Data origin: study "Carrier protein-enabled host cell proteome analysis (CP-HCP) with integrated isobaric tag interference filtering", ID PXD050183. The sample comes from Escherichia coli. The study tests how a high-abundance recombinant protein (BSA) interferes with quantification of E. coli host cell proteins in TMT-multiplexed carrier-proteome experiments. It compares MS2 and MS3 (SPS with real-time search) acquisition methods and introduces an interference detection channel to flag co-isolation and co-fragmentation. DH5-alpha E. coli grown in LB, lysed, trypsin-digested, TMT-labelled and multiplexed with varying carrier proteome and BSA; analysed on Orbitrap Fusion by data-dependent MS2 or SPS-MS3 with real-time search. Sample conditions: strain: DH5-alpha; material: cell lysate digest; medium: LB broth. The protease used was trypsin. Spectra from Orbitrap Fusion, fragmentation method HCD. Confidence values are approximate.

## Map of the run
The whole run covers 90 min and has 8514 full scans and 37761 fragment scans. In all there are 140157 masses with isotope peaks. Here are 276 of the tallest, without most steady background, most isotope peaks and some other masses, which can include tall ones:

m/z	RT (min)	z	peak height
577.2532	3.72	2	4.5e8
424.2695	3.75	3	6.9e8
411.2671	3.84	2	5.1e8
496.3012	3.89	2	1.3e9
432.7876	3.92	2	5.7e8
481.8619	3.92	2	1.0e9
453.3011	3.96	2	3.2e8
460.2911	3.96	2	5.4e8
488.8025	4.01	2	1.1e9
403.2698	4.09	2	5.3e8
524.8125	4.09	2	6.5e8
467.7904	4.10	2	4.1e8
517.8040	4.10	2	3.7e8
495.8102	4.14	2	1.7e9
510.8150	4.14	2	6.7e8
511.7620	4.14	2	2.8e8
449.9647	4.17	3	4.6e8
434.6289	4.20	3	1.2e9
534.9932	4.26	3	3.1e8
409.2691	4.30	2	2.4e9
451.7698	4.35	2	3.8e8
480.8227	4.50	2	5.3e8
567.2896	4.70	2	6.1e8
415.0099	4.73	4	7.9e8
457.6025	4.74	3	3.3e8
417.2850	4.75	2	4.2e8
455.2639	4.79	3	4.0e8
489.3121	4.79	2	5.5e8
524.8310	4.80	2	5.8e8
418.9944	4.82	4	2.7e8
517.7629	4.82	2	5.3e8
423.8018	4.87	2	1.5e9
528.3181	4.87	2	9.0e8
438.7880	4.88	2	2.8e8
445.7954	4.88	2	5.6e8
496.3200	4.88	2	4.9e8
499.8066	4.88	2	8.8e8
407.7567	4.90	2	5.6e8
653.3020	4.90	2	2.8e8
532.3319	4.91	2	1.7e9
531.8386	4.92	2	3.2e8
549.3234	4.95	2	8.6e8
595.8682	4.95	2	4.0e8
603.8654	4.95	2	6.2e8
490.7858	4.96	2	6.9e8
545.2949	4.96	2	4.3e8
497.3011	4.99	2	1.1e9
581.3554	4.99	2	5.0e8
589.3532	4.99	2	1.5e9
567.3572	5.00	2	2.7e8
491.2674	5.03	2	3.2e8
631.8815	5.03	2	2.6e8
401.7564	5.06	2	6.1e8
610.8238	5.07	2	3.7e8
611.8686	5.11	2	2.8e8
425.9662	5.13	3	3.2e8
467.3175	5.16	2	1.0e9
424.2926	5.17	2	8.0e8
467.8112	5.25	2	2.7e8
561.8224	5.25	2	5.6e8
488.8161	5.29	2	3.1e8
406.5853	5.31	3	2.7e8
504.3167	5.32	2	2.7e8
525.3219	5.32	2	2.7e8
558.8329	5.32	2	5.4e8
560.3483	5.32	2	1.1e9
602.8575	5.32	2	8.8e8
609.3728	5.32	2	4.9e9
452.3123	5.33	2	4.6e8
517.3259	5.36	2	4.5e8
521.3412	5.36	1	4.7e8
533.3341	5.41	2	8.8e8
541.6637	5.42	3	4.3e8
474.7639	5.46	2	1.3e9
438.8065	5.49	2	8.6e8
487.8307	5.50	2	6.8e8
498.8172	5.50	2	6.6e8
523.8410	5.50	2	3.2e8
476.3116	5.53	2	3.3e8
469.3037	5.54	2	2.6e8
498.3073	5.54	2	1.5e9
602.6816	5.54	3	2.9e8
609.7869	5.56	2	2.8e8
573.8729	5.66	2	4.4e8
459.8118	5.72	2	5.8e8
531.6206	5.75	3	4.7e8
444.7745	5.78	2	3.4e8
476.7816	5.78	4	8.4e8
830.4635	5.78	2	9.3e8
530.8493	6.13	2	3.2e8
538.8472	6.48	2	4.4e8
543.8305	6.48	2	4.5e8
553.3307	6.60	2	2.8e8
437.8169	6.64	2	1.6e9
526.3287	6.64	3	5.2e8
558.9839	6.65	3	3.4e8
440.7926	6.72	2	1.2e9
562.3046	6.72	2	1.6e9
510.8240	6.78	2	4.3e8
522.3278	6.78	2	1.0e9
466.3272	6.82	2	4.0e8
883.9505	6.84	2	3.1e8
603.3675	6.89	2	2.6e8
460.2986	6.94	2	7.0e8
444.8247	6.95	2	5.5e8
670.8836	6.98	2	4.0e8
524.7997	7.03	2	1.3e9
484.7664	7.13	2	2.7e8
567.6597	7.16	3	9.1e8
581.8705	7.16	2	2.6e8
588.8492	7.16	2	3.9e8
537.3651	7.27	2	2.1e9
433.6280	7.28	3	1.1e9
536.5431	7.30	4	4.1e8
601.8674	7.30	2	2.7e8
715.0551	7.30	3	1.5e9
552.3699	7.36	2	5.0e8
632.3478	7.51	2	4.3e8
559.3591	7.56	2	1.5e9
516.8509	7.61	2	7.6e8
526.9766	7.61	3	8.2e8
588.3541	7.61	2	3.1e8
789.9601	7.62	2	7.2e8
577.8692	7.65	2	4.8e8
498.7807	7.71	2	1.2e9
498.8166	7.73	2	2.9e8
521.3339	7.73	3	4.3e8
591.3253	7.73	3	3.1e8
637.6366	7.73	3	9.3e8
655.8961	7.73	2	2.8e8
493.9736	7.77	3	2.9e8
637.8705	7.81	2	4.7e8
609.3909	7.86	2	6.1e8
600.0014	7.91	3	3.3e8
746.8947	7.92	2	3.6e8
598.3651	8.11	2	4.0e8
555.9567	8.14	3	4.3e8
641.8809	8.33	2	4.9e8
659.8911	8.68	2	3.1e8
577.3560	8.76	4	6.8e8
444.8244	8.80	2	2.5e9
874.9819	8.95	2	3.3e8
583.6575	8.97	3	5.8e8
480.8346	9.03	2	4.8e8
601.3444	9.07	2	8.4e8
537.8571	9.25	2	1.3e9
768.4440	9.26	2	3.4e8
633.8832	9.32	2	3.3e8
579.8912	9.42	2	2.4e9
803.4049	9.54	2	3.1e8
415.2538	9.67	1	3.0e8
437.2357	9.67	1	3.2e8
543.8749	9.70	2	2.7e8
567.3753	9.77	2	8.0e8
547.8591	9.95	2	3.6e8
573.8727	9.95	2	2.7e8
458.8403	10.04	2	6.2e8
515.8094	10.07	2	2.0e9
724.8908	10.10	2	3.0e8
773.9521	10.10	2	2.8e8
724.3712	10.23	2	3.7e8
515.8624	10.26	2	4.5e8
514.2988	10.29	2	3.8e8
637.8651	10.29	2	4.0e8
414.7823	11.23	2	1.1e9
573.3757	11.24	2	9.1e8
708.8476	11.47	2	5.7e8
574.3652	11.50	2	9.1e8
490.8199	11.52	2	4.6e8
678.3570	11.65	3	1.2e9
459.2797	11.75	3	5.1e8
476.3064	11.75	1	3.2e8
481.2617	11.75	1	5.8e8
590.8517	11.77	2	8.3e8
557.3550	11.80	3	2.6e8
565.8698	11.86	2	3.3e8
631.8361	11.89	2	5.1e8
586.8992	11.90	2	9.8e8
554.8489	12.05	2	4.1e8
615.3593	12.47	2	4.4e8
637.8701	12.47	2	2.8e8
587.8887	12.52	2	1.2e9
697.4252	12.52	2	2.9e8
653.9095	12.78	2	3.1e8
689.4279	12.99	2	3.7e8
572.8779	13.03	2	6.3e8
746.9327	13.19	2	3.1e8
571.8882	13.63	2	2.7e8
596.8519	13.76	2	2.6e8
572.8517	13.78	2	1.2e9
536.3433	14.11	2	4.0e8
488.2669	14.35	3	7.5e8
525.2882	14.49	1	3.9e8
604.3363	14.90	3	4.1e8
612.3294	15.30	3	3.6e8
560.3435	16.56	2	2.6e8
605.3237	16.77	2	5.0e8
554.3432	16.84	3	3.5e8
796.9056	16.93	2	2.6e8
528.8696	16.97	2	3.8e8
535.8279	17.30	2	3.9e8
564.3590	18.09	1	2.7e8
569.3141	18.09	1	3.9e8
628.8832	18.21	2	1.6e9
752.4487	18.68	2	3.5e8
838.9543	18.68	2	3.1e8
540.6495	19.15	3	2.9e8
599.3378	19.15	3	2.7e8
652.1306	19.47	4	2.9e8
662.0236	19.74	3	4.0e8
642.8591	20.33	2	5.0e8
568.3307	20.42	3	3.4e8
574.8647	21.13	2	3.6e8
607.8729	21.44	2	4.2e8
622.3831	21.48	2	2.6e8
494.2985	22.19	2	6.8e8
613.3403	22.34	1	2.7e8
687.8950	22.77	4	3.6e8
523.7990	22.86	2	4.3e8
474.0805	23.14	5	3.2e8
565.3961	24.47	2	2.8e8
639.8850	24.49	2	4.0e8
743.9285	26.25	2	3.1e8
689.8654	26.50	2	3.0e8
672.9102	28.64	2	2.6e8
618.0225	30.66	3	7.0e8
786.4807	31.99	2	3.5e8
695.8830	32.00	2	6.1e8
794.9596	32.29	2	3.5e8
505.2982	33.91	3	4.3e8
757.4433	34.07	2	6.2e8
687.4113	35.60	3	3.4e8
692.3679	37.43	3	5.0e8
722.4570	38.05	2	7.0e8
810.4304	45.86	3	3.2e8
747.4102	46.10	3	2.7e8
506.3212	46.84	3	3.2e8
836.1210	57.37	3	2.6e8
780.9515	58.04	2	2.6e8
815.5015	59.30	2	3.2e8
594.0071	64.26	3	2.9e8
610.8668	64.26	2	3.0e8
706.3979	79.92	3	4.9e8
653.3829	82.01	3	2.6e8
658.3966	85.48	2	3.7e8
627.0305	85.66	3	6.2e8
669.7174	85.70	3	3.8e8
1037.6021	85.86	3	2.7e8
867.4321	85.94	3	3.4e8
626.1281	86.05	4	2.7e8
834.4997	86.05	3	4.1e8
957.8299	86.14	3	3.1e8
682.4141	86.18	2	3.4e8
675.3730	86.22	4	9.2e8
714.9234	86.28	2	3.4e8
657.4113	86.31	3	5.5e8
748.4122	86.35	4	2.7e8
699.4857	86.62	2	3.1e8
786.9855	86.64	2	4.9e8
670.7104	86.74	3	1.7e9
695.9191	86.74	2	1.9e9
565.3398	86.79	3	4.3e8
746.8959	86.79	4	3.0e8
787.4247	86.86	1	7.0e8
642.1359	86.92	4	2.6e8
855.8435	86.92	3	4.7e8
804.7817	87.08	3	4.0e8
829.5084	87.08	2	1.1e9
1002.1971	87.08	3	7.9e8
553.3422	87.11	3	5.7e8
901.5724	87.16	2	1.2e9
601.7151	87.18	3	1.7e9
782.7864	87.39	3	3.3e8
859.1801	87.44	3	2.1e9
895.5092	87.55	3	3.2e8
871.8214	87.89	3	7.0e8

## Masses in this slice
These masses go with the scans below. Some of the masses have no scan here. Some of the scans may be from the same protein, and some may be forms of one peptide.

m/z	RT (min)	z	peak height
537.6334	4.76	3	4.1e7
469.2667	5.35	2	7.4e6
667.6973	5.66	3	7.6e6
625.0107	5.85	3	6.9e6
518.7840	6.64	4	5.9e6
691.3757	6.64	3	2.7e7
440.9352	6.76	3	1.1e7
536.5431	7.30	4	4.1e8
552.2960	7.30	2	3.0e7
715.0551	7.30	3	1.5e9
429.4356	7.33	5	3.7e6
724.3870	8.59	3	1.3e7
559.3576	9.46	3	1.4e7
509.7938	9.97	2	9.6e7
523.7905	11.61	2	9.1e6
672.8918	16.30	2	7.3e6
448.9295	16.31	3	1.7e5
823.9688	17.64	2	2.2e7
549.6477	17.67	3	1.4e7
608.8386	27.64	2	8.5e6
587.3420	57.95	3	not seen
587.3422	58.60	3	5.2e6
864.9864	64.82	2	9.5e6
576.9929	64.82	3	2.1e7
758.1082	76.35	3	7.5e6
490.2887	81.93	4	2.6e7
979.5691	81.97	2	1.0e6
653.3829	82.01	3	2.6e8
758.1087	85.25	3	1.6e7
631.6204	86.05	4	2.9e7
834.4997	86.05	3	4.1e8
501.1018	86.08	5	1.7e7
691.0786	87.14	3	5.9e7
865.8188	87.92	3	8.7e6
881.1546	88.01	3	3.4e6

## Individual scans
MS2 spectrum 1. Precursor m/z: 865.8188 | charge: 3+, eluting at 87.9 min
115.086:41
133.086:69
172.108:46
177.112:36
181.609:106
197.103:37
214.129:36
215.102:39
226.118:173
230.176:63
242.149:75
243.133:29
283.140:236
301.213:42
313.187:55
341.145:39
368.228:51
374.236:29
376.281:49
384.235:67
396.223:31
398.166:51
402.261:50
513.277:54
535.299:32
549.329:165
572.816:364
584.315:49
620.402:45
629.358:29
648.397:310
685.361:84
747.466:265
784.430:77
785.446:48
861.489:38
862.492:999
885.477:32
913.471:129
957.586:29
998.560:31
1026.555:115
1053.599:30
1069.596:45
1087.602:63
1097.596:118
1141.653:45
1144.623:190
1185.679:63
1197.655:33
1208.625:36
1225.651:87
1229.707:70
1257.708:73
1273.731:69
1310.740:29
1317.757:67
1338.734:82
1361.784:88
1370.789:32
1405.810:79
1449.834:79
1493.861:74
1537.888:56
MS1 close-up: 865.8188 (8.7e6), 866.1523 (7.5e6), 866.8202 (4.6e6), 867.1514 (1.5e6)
Peak identities: none made
Putative IDs: not identified

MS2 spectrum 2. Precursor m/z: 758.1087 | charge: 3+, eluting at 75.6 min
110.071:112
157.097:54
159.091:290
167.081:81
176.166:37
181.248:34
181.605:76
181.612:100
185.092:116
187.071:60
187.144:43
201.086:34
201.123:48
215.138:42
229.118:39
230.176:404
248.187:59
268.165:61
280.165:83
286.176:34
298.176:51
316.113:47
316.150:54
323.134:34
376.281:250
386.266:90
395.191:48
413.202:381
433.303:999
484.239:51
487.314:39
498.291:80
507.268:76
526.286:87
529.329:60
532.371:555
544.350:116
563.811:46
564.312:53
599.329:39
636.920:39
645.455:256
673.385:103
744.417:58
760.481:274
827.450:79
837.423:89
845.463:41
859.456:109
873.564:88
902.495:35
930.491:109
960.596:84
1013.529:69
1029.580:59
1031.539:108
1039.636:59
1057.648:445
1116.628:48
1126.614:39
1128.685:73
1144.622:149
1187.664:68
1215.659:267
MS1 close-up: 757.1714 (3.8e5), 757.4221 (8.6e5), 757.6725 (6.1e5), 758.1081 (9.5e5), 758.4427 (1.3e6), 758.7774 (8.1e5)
Peak identities:
mz,ion
376.281,y1 +K(+229.16)
433.303,y2 +G
532.371,y3 +V
645.455,y4 +L
760.481,y5 +D
873.564,y6 +L
960.596,y7 +S
1057.648,y8 +P
529.329,y8++
1128.685,y9 +A
544.350,b2 +WK(+229.16)
673.385,b3 +E
859.456,b5 +GE
930.491,b6 +A
1031.539,b7 +T
1144.622,b8 +L
1215.659,b9 +A
1039.636,y8-H2O
1013.529,b7-H2O
507.268,b7-H2O++
1126.614,b8-H2O
563.811,b8-H2O++
599.329,b9-H2O++
902.495,a6
1116.628,a8
1187.664,a9
157.097,int VG
167.081,int PS-H2O
185.092,int PS
187.071,int EG
187.144,int TL-CO
201.086,int EA
201.123,int SL
215.138,int TL
229.118,int LD
268.165,int ATL-H2O
280.165,int PSL-H2O
286.176,int ATL
298.176,int PSL
316.113,int EGE
316.150,int SLD
413.202,int PSLD
526.286,int PSLDL
159.091,W immonium
564.312,b8-H2O++ isotope
Putative IDs:
* WK(+229.16)EGEATLAPSLDLVGK(+229.16) (confidence 99%)
Source protein: Alkyl hydroperoxide reductase C (ahpC, P0AE10)

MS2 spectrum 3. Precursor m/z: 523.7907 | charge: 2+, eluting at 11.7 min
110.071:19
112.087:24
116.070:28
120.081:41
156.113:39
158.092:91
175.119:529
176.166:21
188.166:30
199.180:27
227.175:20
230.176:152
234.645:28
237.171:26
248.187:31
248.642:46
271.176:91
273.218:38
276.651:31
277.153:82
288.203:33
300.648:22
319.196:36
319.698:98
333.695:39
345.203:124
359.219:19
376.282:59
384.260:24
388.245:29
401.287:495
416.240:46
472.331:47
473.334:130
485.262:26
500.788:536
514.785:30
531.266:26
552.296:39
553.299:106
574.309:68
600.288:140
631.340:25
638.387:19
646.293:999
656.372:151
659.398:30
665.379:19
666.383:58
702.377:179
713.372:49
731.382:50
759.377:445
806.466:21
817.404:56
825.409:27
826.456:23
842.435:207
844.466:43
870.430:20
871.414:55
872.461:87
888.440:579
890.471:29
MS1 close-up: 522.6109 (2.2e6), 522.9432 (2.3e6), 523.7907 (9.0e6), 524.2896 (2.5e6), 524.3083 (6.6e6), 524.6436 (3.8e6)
Peak identities:
mz,ion
175.119,y1 +R
288.203,y2 +L
401.287,y3 +L
631.340,y5 +S(+27.99)D
702.377,y6 +A
345.203,b1 +(+229.16)-D
416.240,b2 +A
531.266,b3 +S(+27.99)
646.293,b4 +D
759.377,b5 +L
872.461,b6 +L
158.092,y1-NH3
271.176,y2-NH3
384.260,y3-NH3
388.245,a2
731.382,a5
844.466,a6
514.785,precursor-H2O++
199.180,int LL-CO
227.175,int LL
112.087,R-NH3 immonium
Putative IDs:
* (+229.16)-DAS(+27.99)DLLR (confidence 90%)
Source protein: Alkyl hydroperoxide reductase C (ahpC, P0AE10)

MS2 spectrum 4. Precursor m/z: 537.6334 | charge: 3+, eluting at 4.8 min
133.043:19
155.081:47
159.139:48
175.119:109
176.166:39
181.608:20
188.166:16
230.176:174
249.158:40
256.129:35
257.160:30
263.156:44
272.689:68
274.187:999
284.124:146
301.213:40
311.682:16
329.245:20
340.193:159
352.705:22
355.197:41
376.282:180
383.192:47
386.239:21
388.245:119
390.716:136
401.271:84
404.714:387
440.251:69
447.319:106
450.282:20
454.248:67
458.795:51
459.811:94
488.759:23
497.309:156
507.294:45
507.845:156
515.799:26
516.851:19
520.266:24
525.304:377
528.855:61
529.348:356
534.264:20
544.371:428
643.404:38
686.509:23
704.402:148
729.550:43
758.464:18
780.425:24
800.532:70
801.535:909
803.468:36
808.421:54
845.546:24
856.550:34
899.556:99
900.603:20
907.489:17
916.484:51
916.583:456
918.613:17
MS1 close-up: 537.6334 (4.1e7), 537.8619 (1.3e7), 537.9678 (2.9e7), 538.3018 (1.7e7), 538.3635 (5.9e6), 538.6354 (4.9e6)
Peak identities:
mz,ion
376.282,y1 +K(+229.16)
447.319,y2 +A
544.371,y3 +P
272.689,y3++
704.402,y4 +C(+57.02)
352.705,y4++
803.468,y5 +V
301.213,b1 +(+229.16)-A
388.245,b2 +S
525.304,b3 +H
263.156,b3++
311.682,b4++ +P
340.193,b5++ +G
808.421,b6 +E
404.714,b6++
907.489,b7 +V
454.248,b7++
534.264,b8++ +C(+57.02)
507.294,b3-H2O
497.309,a3
780.425,a6
284.124,int PGE
133.043,C(cam) immonium
Putative IDs:
* (+229.16)-ASHPGEVC(+57.02)PAK(+229.16) (confidence 99%)
Source protein: Alkyl hydroperoxide reductase C (ahpC, P0AE10)

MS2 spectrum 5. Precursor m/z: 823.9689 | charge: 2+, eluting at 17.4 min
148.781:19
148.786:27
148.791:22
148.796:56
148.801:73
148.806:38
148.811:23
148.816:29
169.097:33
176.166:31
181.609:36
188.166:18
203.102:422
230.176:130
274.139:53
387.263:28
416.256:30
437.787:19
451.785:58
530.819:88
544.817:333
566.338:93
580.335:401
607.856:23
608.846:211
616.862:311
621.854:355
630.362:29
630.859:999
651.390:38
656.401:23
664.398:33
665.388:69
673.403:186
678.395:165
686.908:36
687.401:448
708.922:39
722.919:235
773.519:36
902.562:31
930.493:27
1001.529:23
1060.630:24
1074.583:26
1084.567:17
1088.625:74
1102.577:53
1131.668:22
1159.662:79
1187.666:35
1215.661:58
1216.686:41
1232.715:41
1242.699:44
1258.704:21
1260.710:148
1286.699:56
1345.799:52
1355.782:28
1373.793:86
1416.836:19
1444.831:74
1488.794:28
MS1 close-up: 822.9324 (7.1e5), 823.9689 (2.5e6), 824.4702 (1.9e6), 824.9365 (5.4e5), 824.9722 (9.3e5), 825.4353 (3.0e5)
Peak identities:
mz,ion
203.102,y2 +PS
274.139,y3 +A
416.256,b1 +(+229.16)-W
773.519,b2 +K(+229.16)
902.562,b3 +E
1088.625,b5 +GE
544.817,b5++
1159.662,b6 +A
580.335,b6++
1260.710,b7 +T
630.859,b7++
1373.793,b8 +L
687.401,b8++
1444.831,b9 +A
722.919,b9++
1242.699,b7-H2O
621.854,b7-H2O++
1355.782,b8-H2O
678.395,b8-H2O++
1060.630,a5
1131.668,a6
1232.715,a7
1345.799,a8
1416.836,a9
169.097,int AP
Putative IDs:
* (+229.16)-WK(+229.16)EGEATLAPS (confidence 99%)
Source protein: Alkyl hydroperoxide reductase C (ahpC, P0AE10)

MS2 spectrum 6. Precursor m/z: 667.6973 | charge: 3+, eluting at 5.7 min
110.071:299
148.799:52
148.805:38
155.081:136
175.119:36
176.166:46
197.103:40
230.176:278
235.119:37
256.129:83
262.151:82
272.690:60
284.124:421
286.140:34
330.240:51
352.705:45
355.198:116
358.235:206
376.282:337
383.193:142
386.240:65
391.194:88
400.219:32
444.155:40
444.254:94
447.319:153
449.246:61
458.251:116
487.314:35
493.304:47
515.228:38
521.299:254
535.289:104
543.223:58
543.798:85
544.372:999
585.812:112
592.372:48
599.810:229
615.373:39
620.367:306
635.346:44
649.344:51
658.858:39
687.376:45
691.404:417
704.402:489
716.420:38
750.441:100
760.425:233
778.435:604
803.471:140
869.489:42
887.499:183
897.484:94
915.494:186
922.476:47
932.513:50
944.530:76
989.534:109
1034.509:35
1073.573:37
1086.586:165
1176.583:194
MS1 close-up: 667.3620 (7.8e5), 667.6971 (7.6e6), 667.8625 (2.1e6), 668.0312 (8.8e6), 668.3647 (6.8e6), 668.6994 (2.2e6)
Against scan 4, the neutral mass is about 390.19 Da heavier. Shared peaks include scan 4's y1, y2, y3, y3++, y4, y4++ and y5. Shifted by that mass, divided by the ion's charge: scan 4's b1 to 691.404 (b4 here), b2 to 778.435 (b5 here), b3 to 915.494 (b6 here), b3++ to 458.251 (b6++ here), b5++ to 535.289 (b8++ here).
Peak identities:
mz,ion
376.282,y1 +K(+229.16)
447.319,y2 +A
544.372,y3 +P
272.690,y3++
704.402,y4 +C(+57.02)
352.705,y4++
803.471,y5 +V
932.513,y6 +E
989.534,y7 +G
1086.586,y8 +P
543.798,y8++
358.235,b1 +(+229.16)-Q
521.299,b2 +Y
620.367,b3 +V
691.404,b4 +A
778.435,b5 +S
915.494,b6 +H
458.251,b6++
535.289,b8++ +PG
599.810,b9++ +E
649.344,b10++ +V
687.376,y4-NH3
760.425,b5-H2O
897.484,b6-H2O
449.246,b6-H2O++
330.240,a1
493.304,a2
592.372,a3
750.441,a5
887.499,a6
155.081,int PG
235.119,int HP
284.124,int PGE
286.140,int GEV
383.193,int PGEV
543.223,int PGEVC(+57.02)
110.071,H immonium
Putative IDs:
* (+229.16)-QYVASHPGEVC(+57.02)PAK(+229.16) (confidence 99%)
Source protein: Alkyl hydroperoxide reductase C (ahpC, P0AE10)

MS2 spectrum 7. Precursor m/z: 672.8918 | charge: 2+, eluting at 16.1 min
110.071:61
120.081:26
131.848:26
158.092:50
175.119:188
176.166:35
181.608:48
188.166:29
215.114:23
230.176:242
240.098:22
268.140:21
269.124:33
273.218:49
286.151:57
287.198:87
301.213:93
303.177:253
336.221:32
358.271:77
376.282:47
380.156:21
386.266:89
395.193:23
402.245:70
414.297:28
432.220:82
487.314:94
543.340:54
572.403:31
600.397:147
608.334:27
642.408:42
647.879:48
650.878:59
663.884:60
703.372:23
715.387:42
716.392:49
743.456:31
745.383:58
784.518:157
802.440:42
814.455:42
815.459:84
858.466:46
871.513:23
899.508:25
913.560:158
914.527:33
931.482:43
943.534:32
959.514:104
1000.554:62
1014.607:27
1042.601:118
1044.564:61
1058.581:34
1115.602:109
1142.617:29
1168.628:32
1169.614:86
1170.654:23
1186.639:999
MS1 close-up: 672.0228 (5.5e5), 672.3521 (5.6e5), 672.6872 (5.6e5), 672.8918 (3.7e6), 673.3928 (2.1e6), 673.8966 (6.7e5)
Peak identities:
mz,ion
175.119,y1 +R
402.245,y4 +GIG
703.372,y7 +TAE
802.440,y8 +V
931.482,y9 +E
1044.564,y10 +I
301.213,b1 +(+229.16)-A
414.297,b2 +I
543.340,b3 +E
642.408,b4 +V
743.456,b5 +T
943.534,b7 +AE
1000.554,b8 +G
1170.654,b10 +IG
158.092,y1-NH3
215.114,y2-NH3
663.884,precursor-H2O++
Putative IDs:
* (+229.16)-AIEVTAEGIGR (confidence 99%)
Source protein: Alkyl hydroperoxide reductase C (ahpC, P0AE10)

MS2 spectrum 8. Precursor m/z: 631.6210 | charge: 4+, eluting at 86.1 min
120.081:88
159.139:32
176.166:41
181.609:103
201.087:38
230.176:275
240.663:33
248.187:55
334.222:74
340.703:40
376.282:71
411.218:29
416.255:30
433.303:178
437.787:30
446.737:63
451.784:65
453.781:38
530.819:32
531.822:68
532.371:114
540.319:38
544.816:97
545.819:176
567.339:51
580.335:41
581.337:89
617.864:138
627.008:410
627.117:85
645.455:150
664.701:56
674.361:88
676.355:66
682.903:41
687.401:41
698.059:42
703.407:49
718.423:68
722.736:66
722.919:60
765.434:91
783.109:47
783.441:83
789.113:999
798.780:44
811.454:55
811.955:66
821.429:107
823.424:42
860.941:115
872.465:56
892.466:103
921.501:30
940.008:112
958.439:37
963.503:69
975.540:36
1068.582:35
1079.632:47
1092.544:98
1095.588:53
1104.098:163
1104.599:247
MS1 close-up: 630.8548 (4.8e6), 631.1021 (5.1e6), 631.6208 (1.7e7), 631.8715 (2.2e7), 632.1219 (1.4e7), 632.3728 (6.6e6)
Against scan 2, this peptide measures about 251.15 Da heavier. The peaks in common include scan 2's y1, y2, y3 and y4.
Peak identities:
mz,ion
376.282,y1 +K(+229.16)
433.303,y2 +G
532.371,y3 +V
645.455,y4 +L
1079.632,y8
540.319,y8++
682.903,y11++ +TLA
718.423,y12++ +A
811.454,y14++ +GE
703.407,y16+++ +K(+229.16)E
416.255,b1 +(+229.16)-W
451.784,b3++ +K(+229.16)E
544.816,b5++ +GE
580.335,b6++ +A
687.401,b8++ +TL
722.919,b9++ +A
940.008,b13++
765.434,y5-NH3
627.117,precursor-H2O++++
811.955,y14++ isotope
Putative IDs:
* (+229.16)-WK(+229.16)EGEATLAPSLDLVGK(+229.16), carrying a sodium ion in place of a proton (+21.982 Da) at an undetermined site (confidence 90%)
Source protein: Alkyl hydroperoxide reductase C (ahpC, P0AE10)

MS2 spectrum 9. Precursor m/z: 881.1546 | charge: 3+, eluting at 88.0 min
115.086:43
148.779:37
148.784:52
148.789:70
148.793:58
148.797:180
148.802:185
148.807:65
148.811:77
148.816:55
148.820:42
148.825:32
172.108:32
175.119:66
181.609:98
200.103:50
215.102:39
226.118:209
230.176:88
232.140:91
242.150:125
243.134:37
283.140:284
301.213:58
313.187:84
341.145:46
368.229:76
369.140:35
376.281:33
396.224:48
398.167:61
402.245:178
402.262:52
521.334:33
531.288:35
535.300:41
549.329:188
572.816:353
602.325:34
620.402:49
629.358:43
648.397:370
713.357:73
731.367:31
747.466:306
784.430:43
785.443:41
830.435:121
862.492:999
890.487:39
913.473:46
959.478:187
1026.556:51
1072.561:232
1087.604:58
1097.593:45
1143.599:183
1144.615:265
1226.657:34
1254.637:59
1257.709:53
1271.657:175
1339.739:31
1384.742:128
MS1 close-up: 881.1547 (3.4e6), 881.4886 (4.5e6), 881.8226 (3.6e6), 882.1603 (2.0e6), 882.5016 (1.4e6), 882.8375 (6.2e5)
Peak identities:
mz,ion
175.119,y1 +R
232.140,y2 +G
402.245,y4 +GI
531.288,y5 +E
602.325,y6 +A
731.367,y7 +T(+27.99)
830.435,y8 +V
959.478,y9 +E
1072.561,y10 +I
1143.599,y11 +A
1271.657,y12 +Q
1384.742,y13 +I
890.487,y17++
648.397,b4
747.466,b5 +V
862.492,b6 +D
1087.604,b8 +PQ
1144.615,b9 +G
1257.709,b10 +I
713.357,y7-H2O
1254.637,y12-NH3
172.108,int QA-CO
200.103,int QA
215.102,int VD
226.118,int PQ
242.150,int IQ
243.134,int IE
283.140,int PQG
313.187,int IQA
341.145,int DPQ
396.224,int PQGI
398.167,int DPQG
Putative IDs:
* (+229.16)-ATFVVDPQGIIQAIEVT(+27.99)AEGIGR (confidence 90%)
Source protein: Alkyl hydroperoxide reductase C (ahpC, P0AE10)

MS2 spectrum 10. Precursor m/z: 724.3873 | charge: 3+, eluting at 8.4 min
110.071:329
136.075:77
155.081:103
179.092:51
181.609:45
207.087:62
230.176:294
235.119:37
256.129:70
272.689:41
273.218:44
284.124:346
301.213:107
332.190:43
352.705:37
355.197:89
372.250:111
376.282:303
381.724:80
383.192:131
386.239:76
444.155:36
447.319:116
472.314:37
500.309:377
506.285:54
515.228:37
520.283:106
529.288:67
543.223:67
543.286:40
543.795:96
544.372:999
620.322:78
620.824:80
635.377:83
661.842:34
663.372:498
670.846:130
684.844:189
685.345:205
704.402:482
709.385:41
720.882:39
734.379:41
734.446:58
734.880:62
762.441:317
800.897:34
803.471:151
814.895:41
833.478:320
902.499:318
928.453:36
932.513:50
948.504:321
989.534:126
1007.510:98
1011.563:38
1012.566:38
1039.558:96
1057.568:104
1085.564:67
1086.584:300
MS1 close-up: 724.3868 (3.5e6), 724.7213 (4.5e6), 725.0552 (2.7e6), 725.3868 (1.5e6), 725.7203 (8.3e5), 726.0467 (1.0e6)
Against scan 6, the neutral mass is about 170.07 Da heavier. Recurring here: that scan's y3++, y4, y4++, y5, y6, y7, y8 and y8++. Shifted by that mass, divided by the ion's charge: that scan's b5 to 948.504 (b7 here), b6 to 1085.564 (b8 here), b6++ to 543.286 (b8++ here), b8++ to 620.322 (b10++ here), b9++ to 684.844 (b11++ here).
Peak identities:
mz,ion
376.282,y1 +K(+229.16)
447.319,y2 +A
544.372,y3 +P
272.689,y3++
704.402,y4 +C(+57.02)
352.705,y4++
803.471,y5 +V
932.513,y6 +E
989.534,y7 +G
1086.584,y8 +P
543.795,y8++
301.213,b1 +(+229.16)-A
372.250,b2 +A
500.309,b3 +Q
663.372,b4 +Y
762.441,b5 +V
833.478,b6 +A
948.504,b7 +S(+27.99)
1085.564,b8 +H
543.286,b8++
620.322,b10++ +PG
684.844,b11++ +E
734.379,b12++ +V
273.218,a1
472.314,a3
635.377,a4
734.446,a5
1057.568,a8
155.081,int PG
235.119,int HP
284.124,int PGE
383.192,int PGEV
543.223,int PGEVC(+57.02)
110.071,H immonium
136.075,Y immonium
620.824,b10++ isotope
685.345,b11++ isotope
734.880,b12++ isotope
Putative IDs:
* (+229.16)-AAQYVAS(+27.99)HPGEVC(+57.02)PAK(+229.16) (confidence 90%)
Source protein: Alkyl hydroperoxide reductase C (ahpC, P0AE10)

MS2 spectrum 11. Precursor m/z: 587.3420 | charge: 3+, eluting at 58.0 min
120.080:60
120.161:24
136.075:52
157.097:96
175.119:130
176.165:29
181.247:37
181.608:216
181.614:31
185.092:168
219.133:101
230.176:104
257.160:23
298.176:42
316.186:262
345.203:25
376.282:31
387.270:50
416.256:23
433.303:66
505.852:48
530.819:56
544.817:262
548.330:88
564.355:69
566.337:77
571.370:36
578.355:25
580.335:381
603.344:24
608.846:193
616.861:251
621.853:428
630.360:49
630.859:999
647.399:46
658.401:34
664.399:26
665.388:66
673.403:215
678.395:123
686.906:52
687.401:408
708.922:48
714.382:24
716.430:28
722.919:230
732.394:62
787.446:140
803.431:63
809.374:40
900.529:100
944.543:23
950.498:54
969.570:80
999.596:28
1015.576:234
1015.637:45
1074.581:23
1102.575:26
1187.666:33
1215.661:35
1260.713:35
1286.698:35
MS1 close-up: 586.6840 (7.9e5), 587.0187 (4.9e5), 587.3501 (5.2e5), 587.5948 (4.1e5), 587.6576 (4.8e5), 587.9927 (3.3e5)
Against scan 5, the neutral mass is about 113.08 Da heavier. Shared peaks include that scan's b1, b5++, b6++, b7, b7++, b8++ and b9++. Shifted by that mass: that scan's y2 to 316.186 (y3 here).
Peak identities:
mz,ion
219.133,y2 +SL
316.186,y3 +P
416.256,b1 +(+229.16)-W
544.817,b5++
580.335,b6++ +A
1260.713,b7 +T
630.859,b7++
687.401,b8++ +L
722.919,b9++ +A
298.176,y3-H2O
621.853,b7-H2O++
678.395,b8-H2O++
157.097,int PS-CO
185.092,int PS
Putative IDs:
* (+229.16)-WK(+229.16)EGEATLAPSL (confidence 99%)
Source protein: Alkyl hydroperoxide reductase C (ahpC, P0AE10)

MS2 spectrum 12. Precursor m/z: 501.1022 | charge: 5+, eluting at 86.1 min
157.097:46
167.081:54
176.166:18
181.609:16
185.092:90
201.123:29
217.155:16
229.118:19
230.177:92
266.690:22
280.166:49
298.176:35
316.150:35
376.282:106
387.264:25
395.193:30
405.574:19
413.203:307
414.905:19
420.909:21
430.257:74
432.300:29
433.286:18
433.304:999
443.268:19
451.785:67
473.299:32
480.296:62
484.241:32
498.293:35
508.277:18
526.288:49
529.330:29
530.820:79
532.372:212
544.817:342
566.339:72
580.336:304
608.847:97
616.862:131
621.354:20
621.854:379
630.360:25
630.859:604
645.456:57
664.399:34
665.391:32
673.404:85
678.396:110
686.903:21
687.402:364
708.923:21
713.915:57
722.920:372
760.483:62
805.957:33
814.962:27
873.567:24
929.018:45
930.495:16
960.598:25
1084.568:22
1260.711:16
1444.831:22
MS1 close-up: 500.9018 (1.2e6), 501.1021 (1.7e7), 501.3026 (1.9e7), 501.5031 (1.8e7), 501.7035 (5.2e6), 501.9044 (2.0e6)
Compared with scan 2, this peptide measures about 229.17 Da heavier. The peaks in common include that scan's y1, y2, y3, y4, y5, y6, y7 and y8++. Shifted by that mass: scan 2's b7 to 1260.711, b9 to 1444.831.
Peak identities:
mz,ion
376.282,y1 +K(+229.16)
433.304,y2 +G
217.155,y2++
532.372,y3 +V
266.690,y3++
645.456,y4 +L
760.483,y5 +D
873.567,y6 +L
960.598,y7 +S
529.330,y8++ +P
387.264,b2++ +(+229.16)-WK(+229.16)
451.785,b3++ +E
480.296,b4++ +G
544.817,b5++ +E
580.336,b6++ +A
1260.711,b7 +T
630.859,b7++
687.402,b8++ +L
1444.831,b9 +A
722.920,b9++
814.962,b11++ +PS
929.018,b13++ +LD
443.268,b3-NH3++
621.854,b7-H2O++
678.396,b8-H2O++
713.915,b9-H2O++
805.957,b11-H2O++
157.097,int VG
167.081,int PS-H2O
185.092,int PS
201.123,int SL
229.118,int LD
Putative IDs:
* (+229.16)-WK(+229.16)EGEATLAPSLDLVGK(+229.16) (confidence 99%)
Source protein: Alkyl hydroperoxide reductase C (ahpC, P0AE10)

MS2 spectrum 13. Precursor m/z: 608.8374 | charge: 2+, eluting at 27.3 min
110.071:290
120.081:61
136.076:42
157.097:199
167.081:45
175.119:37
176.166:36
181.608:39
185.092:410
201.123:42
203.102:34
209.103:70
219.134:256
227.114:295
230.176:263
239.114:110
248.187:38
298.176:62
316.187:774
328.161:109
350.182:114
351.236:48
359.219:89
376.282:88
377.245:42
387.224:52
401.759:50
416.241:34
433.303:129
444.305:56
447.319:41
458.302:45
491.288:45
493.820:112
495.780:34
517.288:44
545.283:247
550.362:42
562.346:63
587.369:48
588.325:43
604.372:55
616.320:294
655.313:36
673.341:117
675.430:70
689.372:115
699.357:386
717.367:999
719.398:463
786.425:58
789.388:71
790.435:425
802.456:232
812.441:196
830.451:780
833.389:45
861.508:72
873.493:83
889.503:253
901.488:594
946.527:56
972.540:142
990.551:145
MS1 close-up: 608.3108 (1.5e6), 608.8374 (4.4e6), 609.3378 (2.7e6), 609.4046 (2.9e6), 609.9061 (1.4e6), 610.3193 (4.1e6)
Against scan 11, the neutral mass is about 543.34 Da lighter. Recurring here: that scan's y2 and y3. Moved by the same mass: that scan's b7 to 717.367 (b5 here).
Peak identities:
mz,ion
219.134,y2 +SL
316.187,y3 +P
387.224,y4 +A
359.219,b1 +(+229.16)-E
416.241,b2 +G
545.283,b3 +E
616.320,b4 +A
717.367,b5 +T
830.451,b6 +L
901.488,b7 +A
201.123,y2-H2O
298.176,y3-H2O
699.357,b5-H2O
812.441,b6-H2O
517.288,a3
588.325,a4
689.372,a5
802.456,a6
873.493,a7
157.097,int PS-CO
167.081,int PS-H2O
185.092,int PS
Putative IDs:
* (+229.16)-EGEATLAPSL (confidence 99%)
Source protein: Alkyl hydroperoxide reductase C (ahpC, P0AE10)

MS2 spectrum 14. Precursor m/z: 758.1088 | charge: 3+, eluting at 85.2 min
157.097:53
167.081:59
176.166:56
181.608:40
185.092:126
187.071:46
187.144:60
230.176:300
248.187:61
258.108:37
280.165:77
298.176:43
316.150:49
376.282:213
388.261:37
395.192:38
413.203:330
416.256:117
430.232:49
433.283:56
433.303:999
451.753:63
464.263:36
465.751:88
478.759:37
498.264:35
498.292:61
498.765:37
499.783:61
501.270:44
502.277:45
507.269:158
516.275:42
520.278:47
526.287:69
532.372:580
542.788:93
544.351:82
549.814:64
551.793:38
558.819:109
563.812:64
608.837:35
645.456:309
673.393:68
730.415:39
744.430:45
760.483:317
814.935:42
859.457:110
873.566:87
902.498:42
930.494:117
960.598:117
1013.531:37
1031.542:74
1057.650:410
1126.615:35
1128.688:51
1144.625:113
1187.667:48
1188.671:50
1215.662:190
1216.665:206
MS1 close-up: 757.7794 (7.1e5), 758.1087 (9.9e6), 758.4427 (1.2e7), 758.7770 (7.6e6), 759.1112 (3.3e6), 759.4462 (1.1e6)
The same precursor as scan 2, but 10 min later. Recurring here: that scan's y2, y3, y4, y5, y6, y7, y8 and y9.
Peak identities:
mz,ion
376.282,y1 +K(+229.16)
433.303,y2 +G
532.372,y3 +V
645.456,y4 +L
760.483,y5 +D
873.566,y6 +L
960.598,y7 +S
1057.650,y8 +P
1128.688,y9 +A
544.351,b2 +WK(+229.16)
673.393,b3 +E
730.415,b4 +G
859.457,b5 +E
430.232,b5++
930.494,b6 +A
465.751,b6++
1031.542,b7 +T
516.275,b7++
1144.625,b8 +L
1215.662,b9 +A
1013.531,b7-H2O
507.269,b7-H2O++
1126.615,b8-H2O
563.812,b8-H2O++
902.498,a6
1187.667,a9
157.097,int VG
167.081,int PS-H2O
185.092,int PS
187.071,int EG
258.108,int GEA
280.165,int PSL-H2O
298.176,int PSL
316.150,int SLD
413.203,int PSLD
526.287,int PSLDL
1188.671,a9 isotope
1216.665,b9 isotope
Putative IDs:
* WK(+229.16)EGEATLAPSLDLVGK(+229.16) (confidence 99%)
Source protein: Alkyl hydroperoxide reductase C (ahpC, P0AE10)

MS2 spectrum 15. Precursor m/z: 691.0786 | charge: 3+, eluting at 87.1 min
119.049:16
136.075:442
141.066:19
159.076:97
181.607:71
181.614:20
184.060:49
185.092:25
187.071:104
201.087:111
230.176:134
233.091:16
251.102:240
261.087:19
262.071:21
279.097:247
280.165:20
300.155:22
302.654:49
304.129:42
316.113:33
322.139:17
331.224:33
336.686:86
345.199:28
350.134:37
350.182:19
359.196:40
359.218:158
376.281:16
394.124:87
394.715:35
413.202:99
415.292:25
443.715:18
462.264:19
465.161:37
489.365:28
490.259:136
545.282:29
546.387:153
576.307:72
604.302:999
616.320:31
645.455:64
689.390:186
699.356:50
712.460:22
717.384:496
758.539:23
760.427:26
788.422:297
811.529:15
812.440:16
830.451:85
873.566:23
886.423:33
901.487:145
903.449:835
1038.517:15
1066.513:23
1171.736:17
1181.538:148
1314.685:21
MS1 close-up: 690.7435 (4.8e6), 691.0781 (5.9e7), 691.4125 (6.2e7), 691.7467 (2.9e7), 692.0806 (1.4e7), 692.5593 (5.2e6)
Compared with scan 13, this peptide measures about 854.55 Da heavier. The peaks in common include scan 13's b1, b3, b4, b6 and b7.
Peak identities:
mz,ion
489.365,y2 +K(+229.16)I
546.387,y3 +G
645.455,y4 +V
758.539,y5 +L
873.566,y6 +D
359.218,b1 +(+229.16)-E
545.282,b3 +GE
616.320,b4 +A
830.451,b6 +TL
901.487,b7 +A
699.356,b5-H2O
812.440,b6-H2O
331.224,a1
Putative IDs:
* (+229.16)-EGEATLAPSLDLVGK(+229.16)I (confidence 90%)
Source protein: Alkyl hydroperoxide reductase C (ahpC, P0AE10)

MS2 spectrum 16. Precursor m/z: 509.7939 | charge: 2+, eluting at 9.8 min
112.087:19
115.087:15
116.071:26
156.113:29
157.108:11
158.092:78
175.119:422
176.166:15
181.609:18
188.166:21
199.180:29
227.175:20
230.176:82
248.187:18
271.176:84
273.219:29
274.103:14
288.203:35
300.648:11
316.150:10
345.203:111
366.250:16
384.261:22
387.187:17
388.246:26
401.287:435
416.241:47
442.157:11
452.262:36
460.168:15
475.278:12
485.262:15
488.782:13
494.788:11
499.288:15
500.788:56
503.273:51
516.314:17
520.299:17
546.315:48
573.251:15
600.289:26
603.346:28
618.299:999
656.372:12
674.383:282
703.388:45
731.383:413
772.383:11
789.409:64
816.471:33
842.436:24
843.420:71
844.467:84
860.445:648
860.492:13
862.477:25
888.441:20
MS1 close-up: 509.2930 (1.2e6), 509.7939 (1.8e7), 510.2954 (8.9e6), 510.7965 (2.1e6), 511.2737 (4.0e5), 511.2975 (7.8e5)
Compared with scan 3, this peptide measures about 27.99 Da lighter. Shared peaks include that scan's b1, b2, y1, y2 and y3. Shifted by that mass: scan 3's b3 to 503.273, b4 to 618.299, b5 to 731.383, b6 to 844.467, y5 to 603.346.
Peak identities:
mz,ion
175.119,y1 +R
288.203,y2 +L
401.287,y3 +L
516.314,y4 +D
603.346,y5 +S
674.383,y6 +A
345.203,b1 +(+229.16)-D
416.241,b2 +A
503.273,b3 +S
618.299,b4 +D
731.383,b5 +L
844.467,b6 +L
157.108,y1-H2O
158.092,y1-NH3
271.176,y2-NH3
384.261,y3-NH3
499.288,y4-NH3
656.372,y6-H2O
485.262,b3-H2O
600.289,b4-H2O
388.246,a2
475.278,a3
703.388,a5
816.471,a6
500.788,precursor-H2O++
199.180,int LL-CO
227.175,int LL
274.103,int ASD
316.150,int SDL
387.187,int ASDL
112.087,R-NH3 immonium
Putative IDs:
* (+229.16)-DASDLLR (confidence 99%)
Source protein: Alkyl hydroperoxide reductase C (ahpC, P0AE10)

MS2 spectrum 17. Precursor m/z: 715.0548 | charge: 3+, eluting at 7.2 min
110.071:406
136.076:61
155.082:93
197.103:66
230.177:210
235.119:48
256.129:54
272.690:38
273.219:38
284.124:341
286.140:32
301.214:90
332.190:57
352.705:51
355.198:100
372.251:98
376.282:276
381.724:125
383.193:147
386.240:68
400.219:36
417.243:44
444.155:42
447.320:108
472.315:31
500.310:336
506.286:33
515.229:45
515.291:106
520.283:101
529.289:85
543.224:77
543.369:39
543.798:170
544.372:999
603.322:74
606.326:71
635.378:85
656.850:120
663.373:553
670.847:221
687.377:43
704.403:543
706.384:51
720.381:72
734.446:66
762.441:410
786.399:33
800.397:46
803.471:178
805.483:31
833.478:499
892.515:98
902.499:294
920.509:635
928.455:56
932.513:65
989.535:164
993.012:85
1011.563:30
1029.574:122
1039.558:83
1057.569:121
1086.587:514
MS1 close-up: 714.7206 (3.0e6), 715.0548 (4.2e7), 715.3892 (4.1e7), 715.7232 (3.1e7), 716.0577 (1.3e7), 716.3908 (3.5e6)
Relative to scan 10, this peptide measures about 28.00 Da lighter. Shared peaks include scan 10's y3++, y4, y4++, y5, y6, y7, y8 and y8++. Shifted by that mass, divided by the ion's charge: that scan's b7 to 920.509, b8 to 1057.569, b8++ to 529.289, b10++ to 606.326, b11++ to 670.847.
Peak identities:
mz,ion
376.282,y1 +K(+229.16)
447.320,y2 +A
544.372,y3 +P
272.690,y3++
704.403,y4 +C(+57.02)
352.705,y4++
803.471,y5 +V
932.513,y6 +E
989.535,y7 +G
1086.587,y8 +P
543.798,y8++
301.214,b1 +(+229.16)-A
372.251,b2 +A
500.310,b3 +Q
663.373,b4 +Y
762.441,b5 +V
833.478,b6 +A
920.509,b7 +S
1057.569,b8 +H
529.289,b8++
606.326,b10++ +PG
670.847,b11++ +E
720.381,b12++ +V
800.397,b13++ +C(+57.02)
687.377,y4-NH3
603.322,y9-H2O++
902.499,b7-H2O
1039.558,b8-H2O
520.283,b8-H2O++
273.219,a1
472.315,a3
635.378,a4
734.446,a5
805.483,a6
892.515,a7
1029.574,a8
155.082,int PG
235.119,int HP
284.124,int PGE
286.140,int GEV
383.193,int PGEV
543.224,int PGEVC(+57.02)
110.071,H immonium
136.076,Y immonium
Putative IDs:
* (+229.16)-AAQYVASHPGEVC(+57.02)PAK(+229.16) (confidence 99%)
Source protein: Alkyl hydroperoxide reductase C (ahpC, P0AE10)

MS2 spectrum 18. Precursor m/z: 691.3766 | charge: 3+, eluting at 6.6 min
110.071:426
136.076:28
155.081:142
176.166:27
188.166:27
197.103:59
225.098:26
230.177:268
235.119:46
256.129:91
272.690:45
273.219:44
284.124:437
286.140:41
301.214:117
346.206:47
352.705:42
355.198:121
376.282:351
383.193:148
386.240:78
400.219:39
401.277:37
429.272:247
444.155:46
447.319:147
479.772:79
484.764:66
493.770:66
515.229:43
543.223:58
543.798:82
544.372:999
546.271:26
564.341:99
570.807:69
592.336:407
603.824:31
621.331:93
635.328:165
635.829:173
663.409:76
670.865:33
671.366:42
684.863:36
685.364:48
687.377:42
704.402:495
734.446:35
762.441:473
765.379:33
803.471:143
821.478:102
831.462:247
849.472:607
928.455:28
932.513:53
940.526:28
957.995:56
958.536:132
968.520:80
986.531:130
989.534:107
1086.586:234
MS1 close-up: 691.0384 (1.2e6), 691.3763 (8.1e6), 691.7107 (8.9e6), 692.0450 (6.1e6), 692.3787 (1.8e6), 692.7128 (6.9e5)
Compared with scan 17, this peptide measures about 71.03 Da lighter. The peaks in common include that scan's y3++, y4, y4++, y5, y6, y7, y8 and y8++. Moved by the same mass: scan 17's b3 to 429.272 (b2 here), b4 to 592.336 (b3 here), b6 to 762.441 (b5 here), b7 to 849.472 (b6 here), b8 to 986.531 (b7 here).
Peak identities:
mz,ion
376.282,y1 +K(+229.16)
447.319,y2 +A
544.372,y3 +P
272.690,y3++
704.402,y4 +C(+57.02)
352.705,y4++
803.471,y5 +V
932.513,y6 +E
989.534,y7 +G
1086.586,y8 +P
543.798,y8++
301.214,b1 +(+229.16)-A
429.272,b2 +Q
592.336,b3 +Y
762.441,b5 +VA
849.472,b6 +S
986.531,b7 +H
493.770,b7++
570.807,b9++ +PG
635.328,b10++ +E
684.863,b11++ +V
687.377,y4-NH3
831.462,b6-H2O
968.520,b7-H2O
484.764,b7-H2O++
273.219,a1
401.277,a2
564.341,a3
734.446,a5
821.478,a6
958.536,a7
685.364,precursor-H2O+++
155.081,int PG
197.103,int SH-CO
225.098,int SH
235.119,int HP
284.124,int PGE
286.140,int GEV
383.193,int PGEV
543.223,int PGEVC(+57.02)
110.071,H immonium
136.076,Y immonium
635.829,b10++ isotope
Putative IDs:
* (+229.16)-AQYVASHPGEVC(+57.02)PAK(+229.16) (confidence 99%)
Source protein: Alkyl hydroperoxide reductase C (ahpC, P0AE10)

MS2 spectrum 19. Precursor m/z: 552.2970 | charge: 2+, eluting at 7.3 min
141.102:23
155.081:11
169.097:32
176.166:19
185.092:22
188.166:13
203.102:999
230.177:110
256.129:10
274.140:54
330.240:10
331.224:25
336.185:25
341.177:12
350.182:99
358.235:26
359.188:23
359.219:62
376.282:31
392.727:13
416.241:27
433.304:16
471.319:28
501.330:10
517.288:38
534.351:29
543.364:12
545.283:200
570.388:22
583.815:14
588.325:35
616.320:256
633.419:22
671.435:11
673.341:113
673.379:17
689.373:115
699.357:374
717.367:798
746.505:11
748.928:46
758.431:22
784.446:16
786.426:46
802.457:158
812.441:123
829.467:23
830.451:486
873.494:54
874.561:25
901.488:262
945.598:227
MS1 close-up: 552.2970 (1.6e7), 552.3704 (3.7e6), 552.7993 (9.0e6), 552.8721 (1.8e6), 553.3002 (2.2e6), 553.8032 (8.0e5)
Compared with scan 13, this peptide measures about 113.08 Da lighter. Shared peaks include scan 13's b1, b2, b3, b4, b5, b6 and b7. Shifted by that mass: scan 13's y3 to 203.102 (y2 here), y4 to 274.140 (y3 here).
Peak identities:
mz,ion
203.102,y2 +PS
274.140,y3 +A
359.219,b1 +(+229.16)-E
416.241,b2 +G
545.283,b3 +E
616.320,b4 +A
717.367,b5 +T
830.451,b6 +L
901.488,b7 +A
185.092,y2-H2O
256.129,y3-H2O
699.357,b5-H2O
812.441,b6-H2O
331.224,a1
517.288,a3
588.325,a4
689.373,a5
802.457,a6
873.494,a7
141.102,int AP-CO
169.097,int AP
Putative IDs:
* (+229.16)-EGEATLAPS (confidence 99%)
Source protein: Alkyl hydroperoxide reductase C (ahpC, P0AE10)

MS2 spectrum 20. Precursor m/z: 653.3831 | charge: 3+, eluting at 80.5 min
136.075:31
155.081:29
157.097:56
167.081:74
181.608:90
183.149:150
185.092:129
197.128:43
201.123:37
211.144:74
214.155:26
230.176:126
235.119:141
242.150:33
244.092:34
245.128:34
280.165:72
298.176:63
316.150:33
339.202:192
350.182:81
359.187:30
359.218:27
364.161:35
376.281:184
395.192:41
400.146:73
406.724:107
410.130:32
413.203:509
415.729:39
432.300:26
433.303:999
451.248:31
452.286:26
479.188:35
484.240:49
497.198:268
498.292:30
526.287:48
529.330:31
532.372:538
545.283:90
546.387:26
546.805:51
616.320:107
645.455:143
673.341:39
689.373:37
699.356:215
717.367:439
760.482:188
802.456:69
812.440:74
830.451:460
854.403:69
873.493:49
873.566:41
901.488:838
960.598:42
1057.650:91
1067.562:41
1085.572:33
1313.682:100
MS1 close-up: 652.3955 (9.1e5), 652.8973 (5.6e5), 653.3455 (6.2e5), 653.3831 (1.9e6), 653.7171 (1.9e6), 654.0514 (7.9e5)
Compared with scan 15, this peptide measures about 113.09 Da lighter. Shared peaks include that scan's b1, b3, b4, b6 and b7. Shifted by that mass: scan 15's y2 to 376.281 (y1 here), y3 to 433.303 (y2 here), y4 to 532.372 (y3 here), y5 to 645.455 (y4 here), y6 to 760.482 (y5 here).
Peak identities:
mz,ion
376.281,y1 +K(+229.16)
433.303,y2 +G
532.372,y3 +V
645.455,y4 +L
760.482,y5 +D
873.566,y6 +L
960.598,y7 +S
1057.650,y8 +P
529.330,y8++
359.218,b1 +(+229.16)-E
545.283,b3 +GE
616.320,b4 +A
717.367,b5 +T
830.451,b6 +L
901.488,b7 +A
1085.572,b9 +PS
1313.682,b11 +LD
699.356,b5-H2O
812.440,b6-H2O
1067.562,b9-H2O
689.373,a5
802.456,a6
873.493,a7
157.097,int VG
167.081,int PS-H2O
185.092,int PS
201.123,int SL
280.165,int PSL-H2O
298.176,int PSL
316.150,int SLD
413.203,int PSLD
526.287,int PSLDL
Putative IDs:
* (+229.16)-EGEATLAPSLDLVGK(+229.16) (confidence 99%)
Source protein: Alkyl hydroperoxide reductase C (ahpC, P0AE10)

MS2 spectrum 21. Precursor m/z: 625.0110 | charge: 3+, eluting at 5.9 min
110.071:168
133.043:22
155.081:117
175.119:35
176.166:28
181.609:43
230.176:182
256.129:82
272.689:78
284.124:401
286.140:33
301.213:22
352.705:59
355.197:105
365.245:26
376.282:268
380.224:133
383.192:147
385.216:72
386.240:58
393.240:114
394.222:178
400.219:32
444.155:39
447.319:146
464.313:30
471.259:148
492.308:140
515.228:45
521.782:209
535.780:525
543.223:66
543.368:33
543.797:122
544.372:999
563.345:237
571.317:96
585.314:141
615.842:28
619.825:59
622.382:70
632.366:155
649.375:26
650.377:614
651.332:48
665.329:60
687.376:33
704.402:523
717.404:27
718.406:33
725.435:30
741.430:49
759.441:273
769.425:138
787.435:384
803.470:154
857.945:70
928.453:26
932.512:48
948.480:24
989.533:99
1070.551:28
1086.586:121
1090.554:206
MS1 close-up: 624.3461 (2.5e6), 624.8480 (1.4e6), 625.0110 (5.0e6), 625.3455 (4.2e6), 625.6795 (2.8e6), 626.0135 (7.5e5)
Relative to scan 6, the neutral mass is about 128.06 Da lighter. Recurring here: scan 6's y3++, y4, y4++, y5, y6, y7, y8 and y8++. Moved by the same mass: scan 6's b2 to 393.240 (b1 here), b3 to 492.308 (b2 here), b4 to 563.345 (b3 here), b5 to 650.377 (b4 here), b6 to 787.435 (b5 here).
Peak identities:
mz,ion
376.282,y1 +K(+229.16)
447.319,y2 +A
544.372,y3 +P
272.689,y3++
704.402,y4 +C(+57.02)
352.705,y4++
803.470,y5 +V
932.512,y6 +E
989.533,y7 +G
1086.586,y8 +P
543.797,y8++
393.240,b1 +(+229.16)-Y
492.308,b2 +V
563.345,b3 +A
650.377,b4 +S
787.435,b5 +H
394.222,b5++
471.259,b7++ +PG
1070.551,b8 +E
535.780,b8++
585.314,b9++ +V
665.329,b10++ +C(+57.02)
687.376,y4-NH3
632.366,b4-H2O
769.425,b5-H2O
385.216,b5-H2O++
365.245,a1
464.313,a2
622.382,a4
759.441,a5
155.081,int PG
284.124,int PGE
286.140,int GEV
383.192,int PGEV
543.223,int PGEVC(+57.02)
110.071,H immonium
133.043,C(cam) immonium
Putative IDs:
* (+229.16)-YVASHPGEVC(+57.02)PAK(+229.16) (confidence 99%)
Source protein: Alkyl hydroperoxide reductase C (ahpC, P0AE10)

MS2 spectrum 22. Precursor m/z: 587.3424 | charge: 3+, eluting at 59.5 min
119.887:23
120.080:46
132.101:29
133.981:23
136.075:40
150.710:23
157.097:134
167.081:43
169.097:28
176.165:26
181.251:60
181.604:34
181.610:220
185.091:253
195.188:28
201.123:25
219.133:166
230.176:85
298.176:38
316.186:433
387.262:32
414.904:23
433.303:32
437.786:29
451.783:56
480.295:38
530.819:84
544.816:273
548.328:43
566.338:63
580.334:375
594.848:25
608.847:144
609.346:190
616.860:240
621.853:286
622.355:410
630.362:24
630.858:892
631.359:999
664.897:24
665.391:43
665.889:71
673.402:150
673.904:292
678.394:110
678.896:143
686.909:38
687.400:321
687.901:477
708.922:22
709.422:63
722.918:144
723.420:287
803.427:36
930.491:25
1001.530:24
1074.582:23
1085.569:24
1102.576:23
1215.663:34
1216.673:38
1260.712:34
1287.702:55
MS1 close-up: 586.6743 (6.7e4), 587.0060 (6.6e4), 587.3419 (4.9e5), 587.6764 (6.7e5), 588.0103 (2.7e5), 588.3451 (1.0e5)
Same precursor as scan 11, but 2 min later. The peaks in common include scan 11's b5++, b6++, b7, b7++, b8++, b9++, y2 and y3.
Peak identities:
mz,ion
132.101,y1 +L
219.133,y2 +S
316.186,y3 +P
387.262,b2++ +(+229.16)-WK(+229.16)
451.783,b3++ +E
480.295,b4++ +G
544.816,b5++ +E
580.334,b6++ +A
1260.712,b7 +T
630.858,b7++
687.400,b8++ +L
722.918,b9++ +A
201.123,y2-H2O
298.176,y3-H2O
621.853,b7-H2O++
678.394,b8-H2O++
678.896,b8-NH3++
622.355,b7-H2O++ isotope
631.359,b7++ isotope
687.901,b8++ isotope
Putative IDs:
* (+229.16)-WK(+229.16)EGEATLAPSL (confidence 99%)
Source protein: Alkyl hydroperoxide reductase C (ahpC, P0AE10)

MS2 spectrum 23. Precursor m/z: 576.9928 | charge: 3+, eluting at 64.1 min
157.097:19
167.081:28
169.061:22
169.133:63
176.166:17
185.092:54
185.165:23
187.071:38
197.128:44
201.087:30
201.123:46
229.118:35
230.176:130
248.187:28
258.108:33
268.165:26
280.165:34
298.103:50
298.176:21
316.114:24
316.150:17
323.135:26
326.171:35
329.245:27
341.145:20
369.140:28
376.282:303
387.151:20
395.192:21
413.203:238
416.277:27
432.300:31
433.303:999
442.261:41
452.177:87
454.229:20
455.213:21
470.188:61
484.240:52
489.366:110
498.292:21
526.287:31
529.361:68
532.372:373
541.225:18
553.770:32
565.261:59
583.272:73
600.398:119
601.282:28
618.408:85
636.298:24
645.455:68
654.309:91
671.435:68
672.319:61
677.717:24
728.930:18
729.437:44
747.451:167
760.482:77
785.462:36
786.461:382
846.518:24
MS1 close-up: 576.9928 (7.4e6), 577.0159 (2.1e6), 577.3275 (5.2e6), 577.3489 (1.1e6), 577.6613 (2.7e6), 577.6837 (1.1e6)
Against scan 20, this peptide measures about 229.17 Da lighter. The peaks in common include scan 20's y1, y2, y3, y4 and y5. Shifted by that mass: scan 20's b3 to 316.114, b4 to 387.151, b6 to 601.282, b7 to 672.319.
Peak identities:
mz,ion
376.282,y1 +K(+229.16)
433.303,y2 +G
532.372,y3 +V
645.455,y4 +L
760.482,y5 +D
187.071,b2 +EG
316.114,b3 +E
387.151,b4 +A
601.282,b6 +TL
672.319,b7 +A
416.277,y2-NH3
169.061,b2-H2O
298.103,b3-H2O
369.140,b4-H2O
470.188,b5-H2O
583.272,b6-H2O
654.309,b7-H2O
157.097,int VG
167.081,int PS-H2O
185.092,int PS
201.087,int EA
201.123,int SL
229.118,int LD
258.108,int GEA
280.165,int PSL-H2O
298.176,int PSL
316.150,int SLD
413.203,int PSLD
526.287,int PSLDL
Putative IDs:
* EGEATLAPSLDLVGK(+229.16) (confidence 99%)
Source protein: Alkyl hydroperoxide reductase C (ahpC, P0AE10)

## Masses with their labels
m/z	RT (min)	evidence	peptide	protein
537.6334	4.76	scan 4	(+229.16)-ASHPGEVC(+57.02)PAK(+229.16)	ahpC
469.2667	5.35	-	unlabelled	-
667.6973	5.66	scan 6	(+229.16)-QYVASHPGEVC(+57.02)PAK(+229.16)	ahpC
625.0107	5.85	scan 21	(+229.16)-YVASHPGEVC(+57.02)PAK(+229.16)	ahpC
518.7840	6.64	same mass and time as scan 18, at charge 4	(+229.16)-AQYVASHPGEVC(+57.02)PAK(+229.16)	ahpC
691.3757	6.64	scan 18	(+229.16)-AQYVASHPGEVC(+57.02)PAK(+229.16)	ahpC
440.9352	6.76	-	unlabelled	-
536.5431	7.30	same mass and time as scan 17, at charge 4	(+229.16)-AAQYVASHPGEVC(+57.02)PAK(+229.16)	ahpC
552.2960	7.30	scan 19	(+229.16)-EGEATLAPS	ahpC
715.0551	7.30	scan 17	(+229.16)-AAQYVASHPGEVC(+57.02)PAK(+229.16)	ahpC
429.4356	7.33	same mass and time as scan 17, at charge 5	(+229.16)-AAQYVASHPGEVC(+57.02)PAK(+229.16)	ahpC
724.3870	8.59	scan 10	(+229.16)-AAQYVAS(+27.99)HPGEVC(+57.02)PAK(+229.16)	ahpC
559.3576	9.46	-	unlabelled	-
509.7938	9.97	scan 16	(+229.16)-DASDLLR	ahpC
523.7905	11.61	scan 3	(+229.16)-DAS(+27.99)DLLR	ahpC
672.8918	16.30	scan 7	(+229.16)-AIEVTAEGIGR	ahpC
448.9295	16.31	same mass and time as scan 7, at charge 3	(+229.16)-AIEVTAEGIGR	ahpC
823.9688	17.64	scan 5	(+229.16)-WK(+229.16)EGEATLAPS	ahpC
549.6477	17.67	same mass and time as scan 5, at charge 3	(+229.16)-WK(+229.16)EGEATLAPS	ahpC
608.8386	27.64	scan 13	(+229.16)-EGEATLAPSL	ahpC
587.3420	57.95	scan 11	(+229.16)-WK(+229.16)EGEATLAPSL	ahpC
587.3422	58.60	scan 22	(+229.16)-WK(+229.16)EGEATLAPSL	ahpC
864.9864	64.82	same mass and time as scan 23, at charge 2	EGEATLAPSLDLVGK(+229.16)	ahpC
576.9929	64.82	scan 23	EGEATLAPSLDLVGK(+229.16)	ahpC
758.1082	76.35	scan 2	WK(+229.16)EGEATLAPSLDLVGK(+229.16)	ahpC
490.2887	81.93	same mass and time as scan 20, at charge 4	(+229.16)-EGEATLAPSLDLVGK(+229.16)	ahpC
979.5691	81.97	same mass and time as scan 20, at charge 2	(+229.16)-EGEATLAPSLDLVGK(+229.16)	ahpC
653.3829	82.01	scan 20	(+229.16)-EGEATLAPSLDLVGK(+229.16)	ahpC
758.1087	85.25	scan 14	WK(+229.16)EGEATLAPSLDLVGK(+229.16)	ahpC
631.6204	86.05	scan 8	(+229.16)-WK(+229.16)EGEATLAPSLDLVGK(+229.16) plus a sodium ion in place of a proton (+21.982 Da), site not determined	ahpC
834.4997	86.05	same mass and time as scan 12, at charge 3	(+229.16)-WK(+229.16)EGEATLAPSLDLVGK(+229.16)	ahpC
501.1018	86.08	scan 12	(+229.16)-WK(+229.16)EGEATLAPSLDLVGK(+229.16)	ahpC
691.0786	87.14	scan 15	(+229.16)-EGEATLAPSLDLVGK(+229.16)I	ahpC
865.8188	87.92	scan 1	unlabelled	-
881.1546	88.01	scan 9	(+229.16)-ATFVVDPQGIIQAIEVT(+27.99)AEGIGR	ahpC

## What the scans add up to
- Scans 2, 3, 4, 5, 6, 7, 8, 9, 10, 11, 12, 13, 14, 15, 16, 17, 18, 19, 20, 21, 22 and 23: 15 peptides of Alkyl hydroperoxide reductase C (ahpC, P0AE10). These scans cover residues 121-150 and 154-187 of its 187 residues.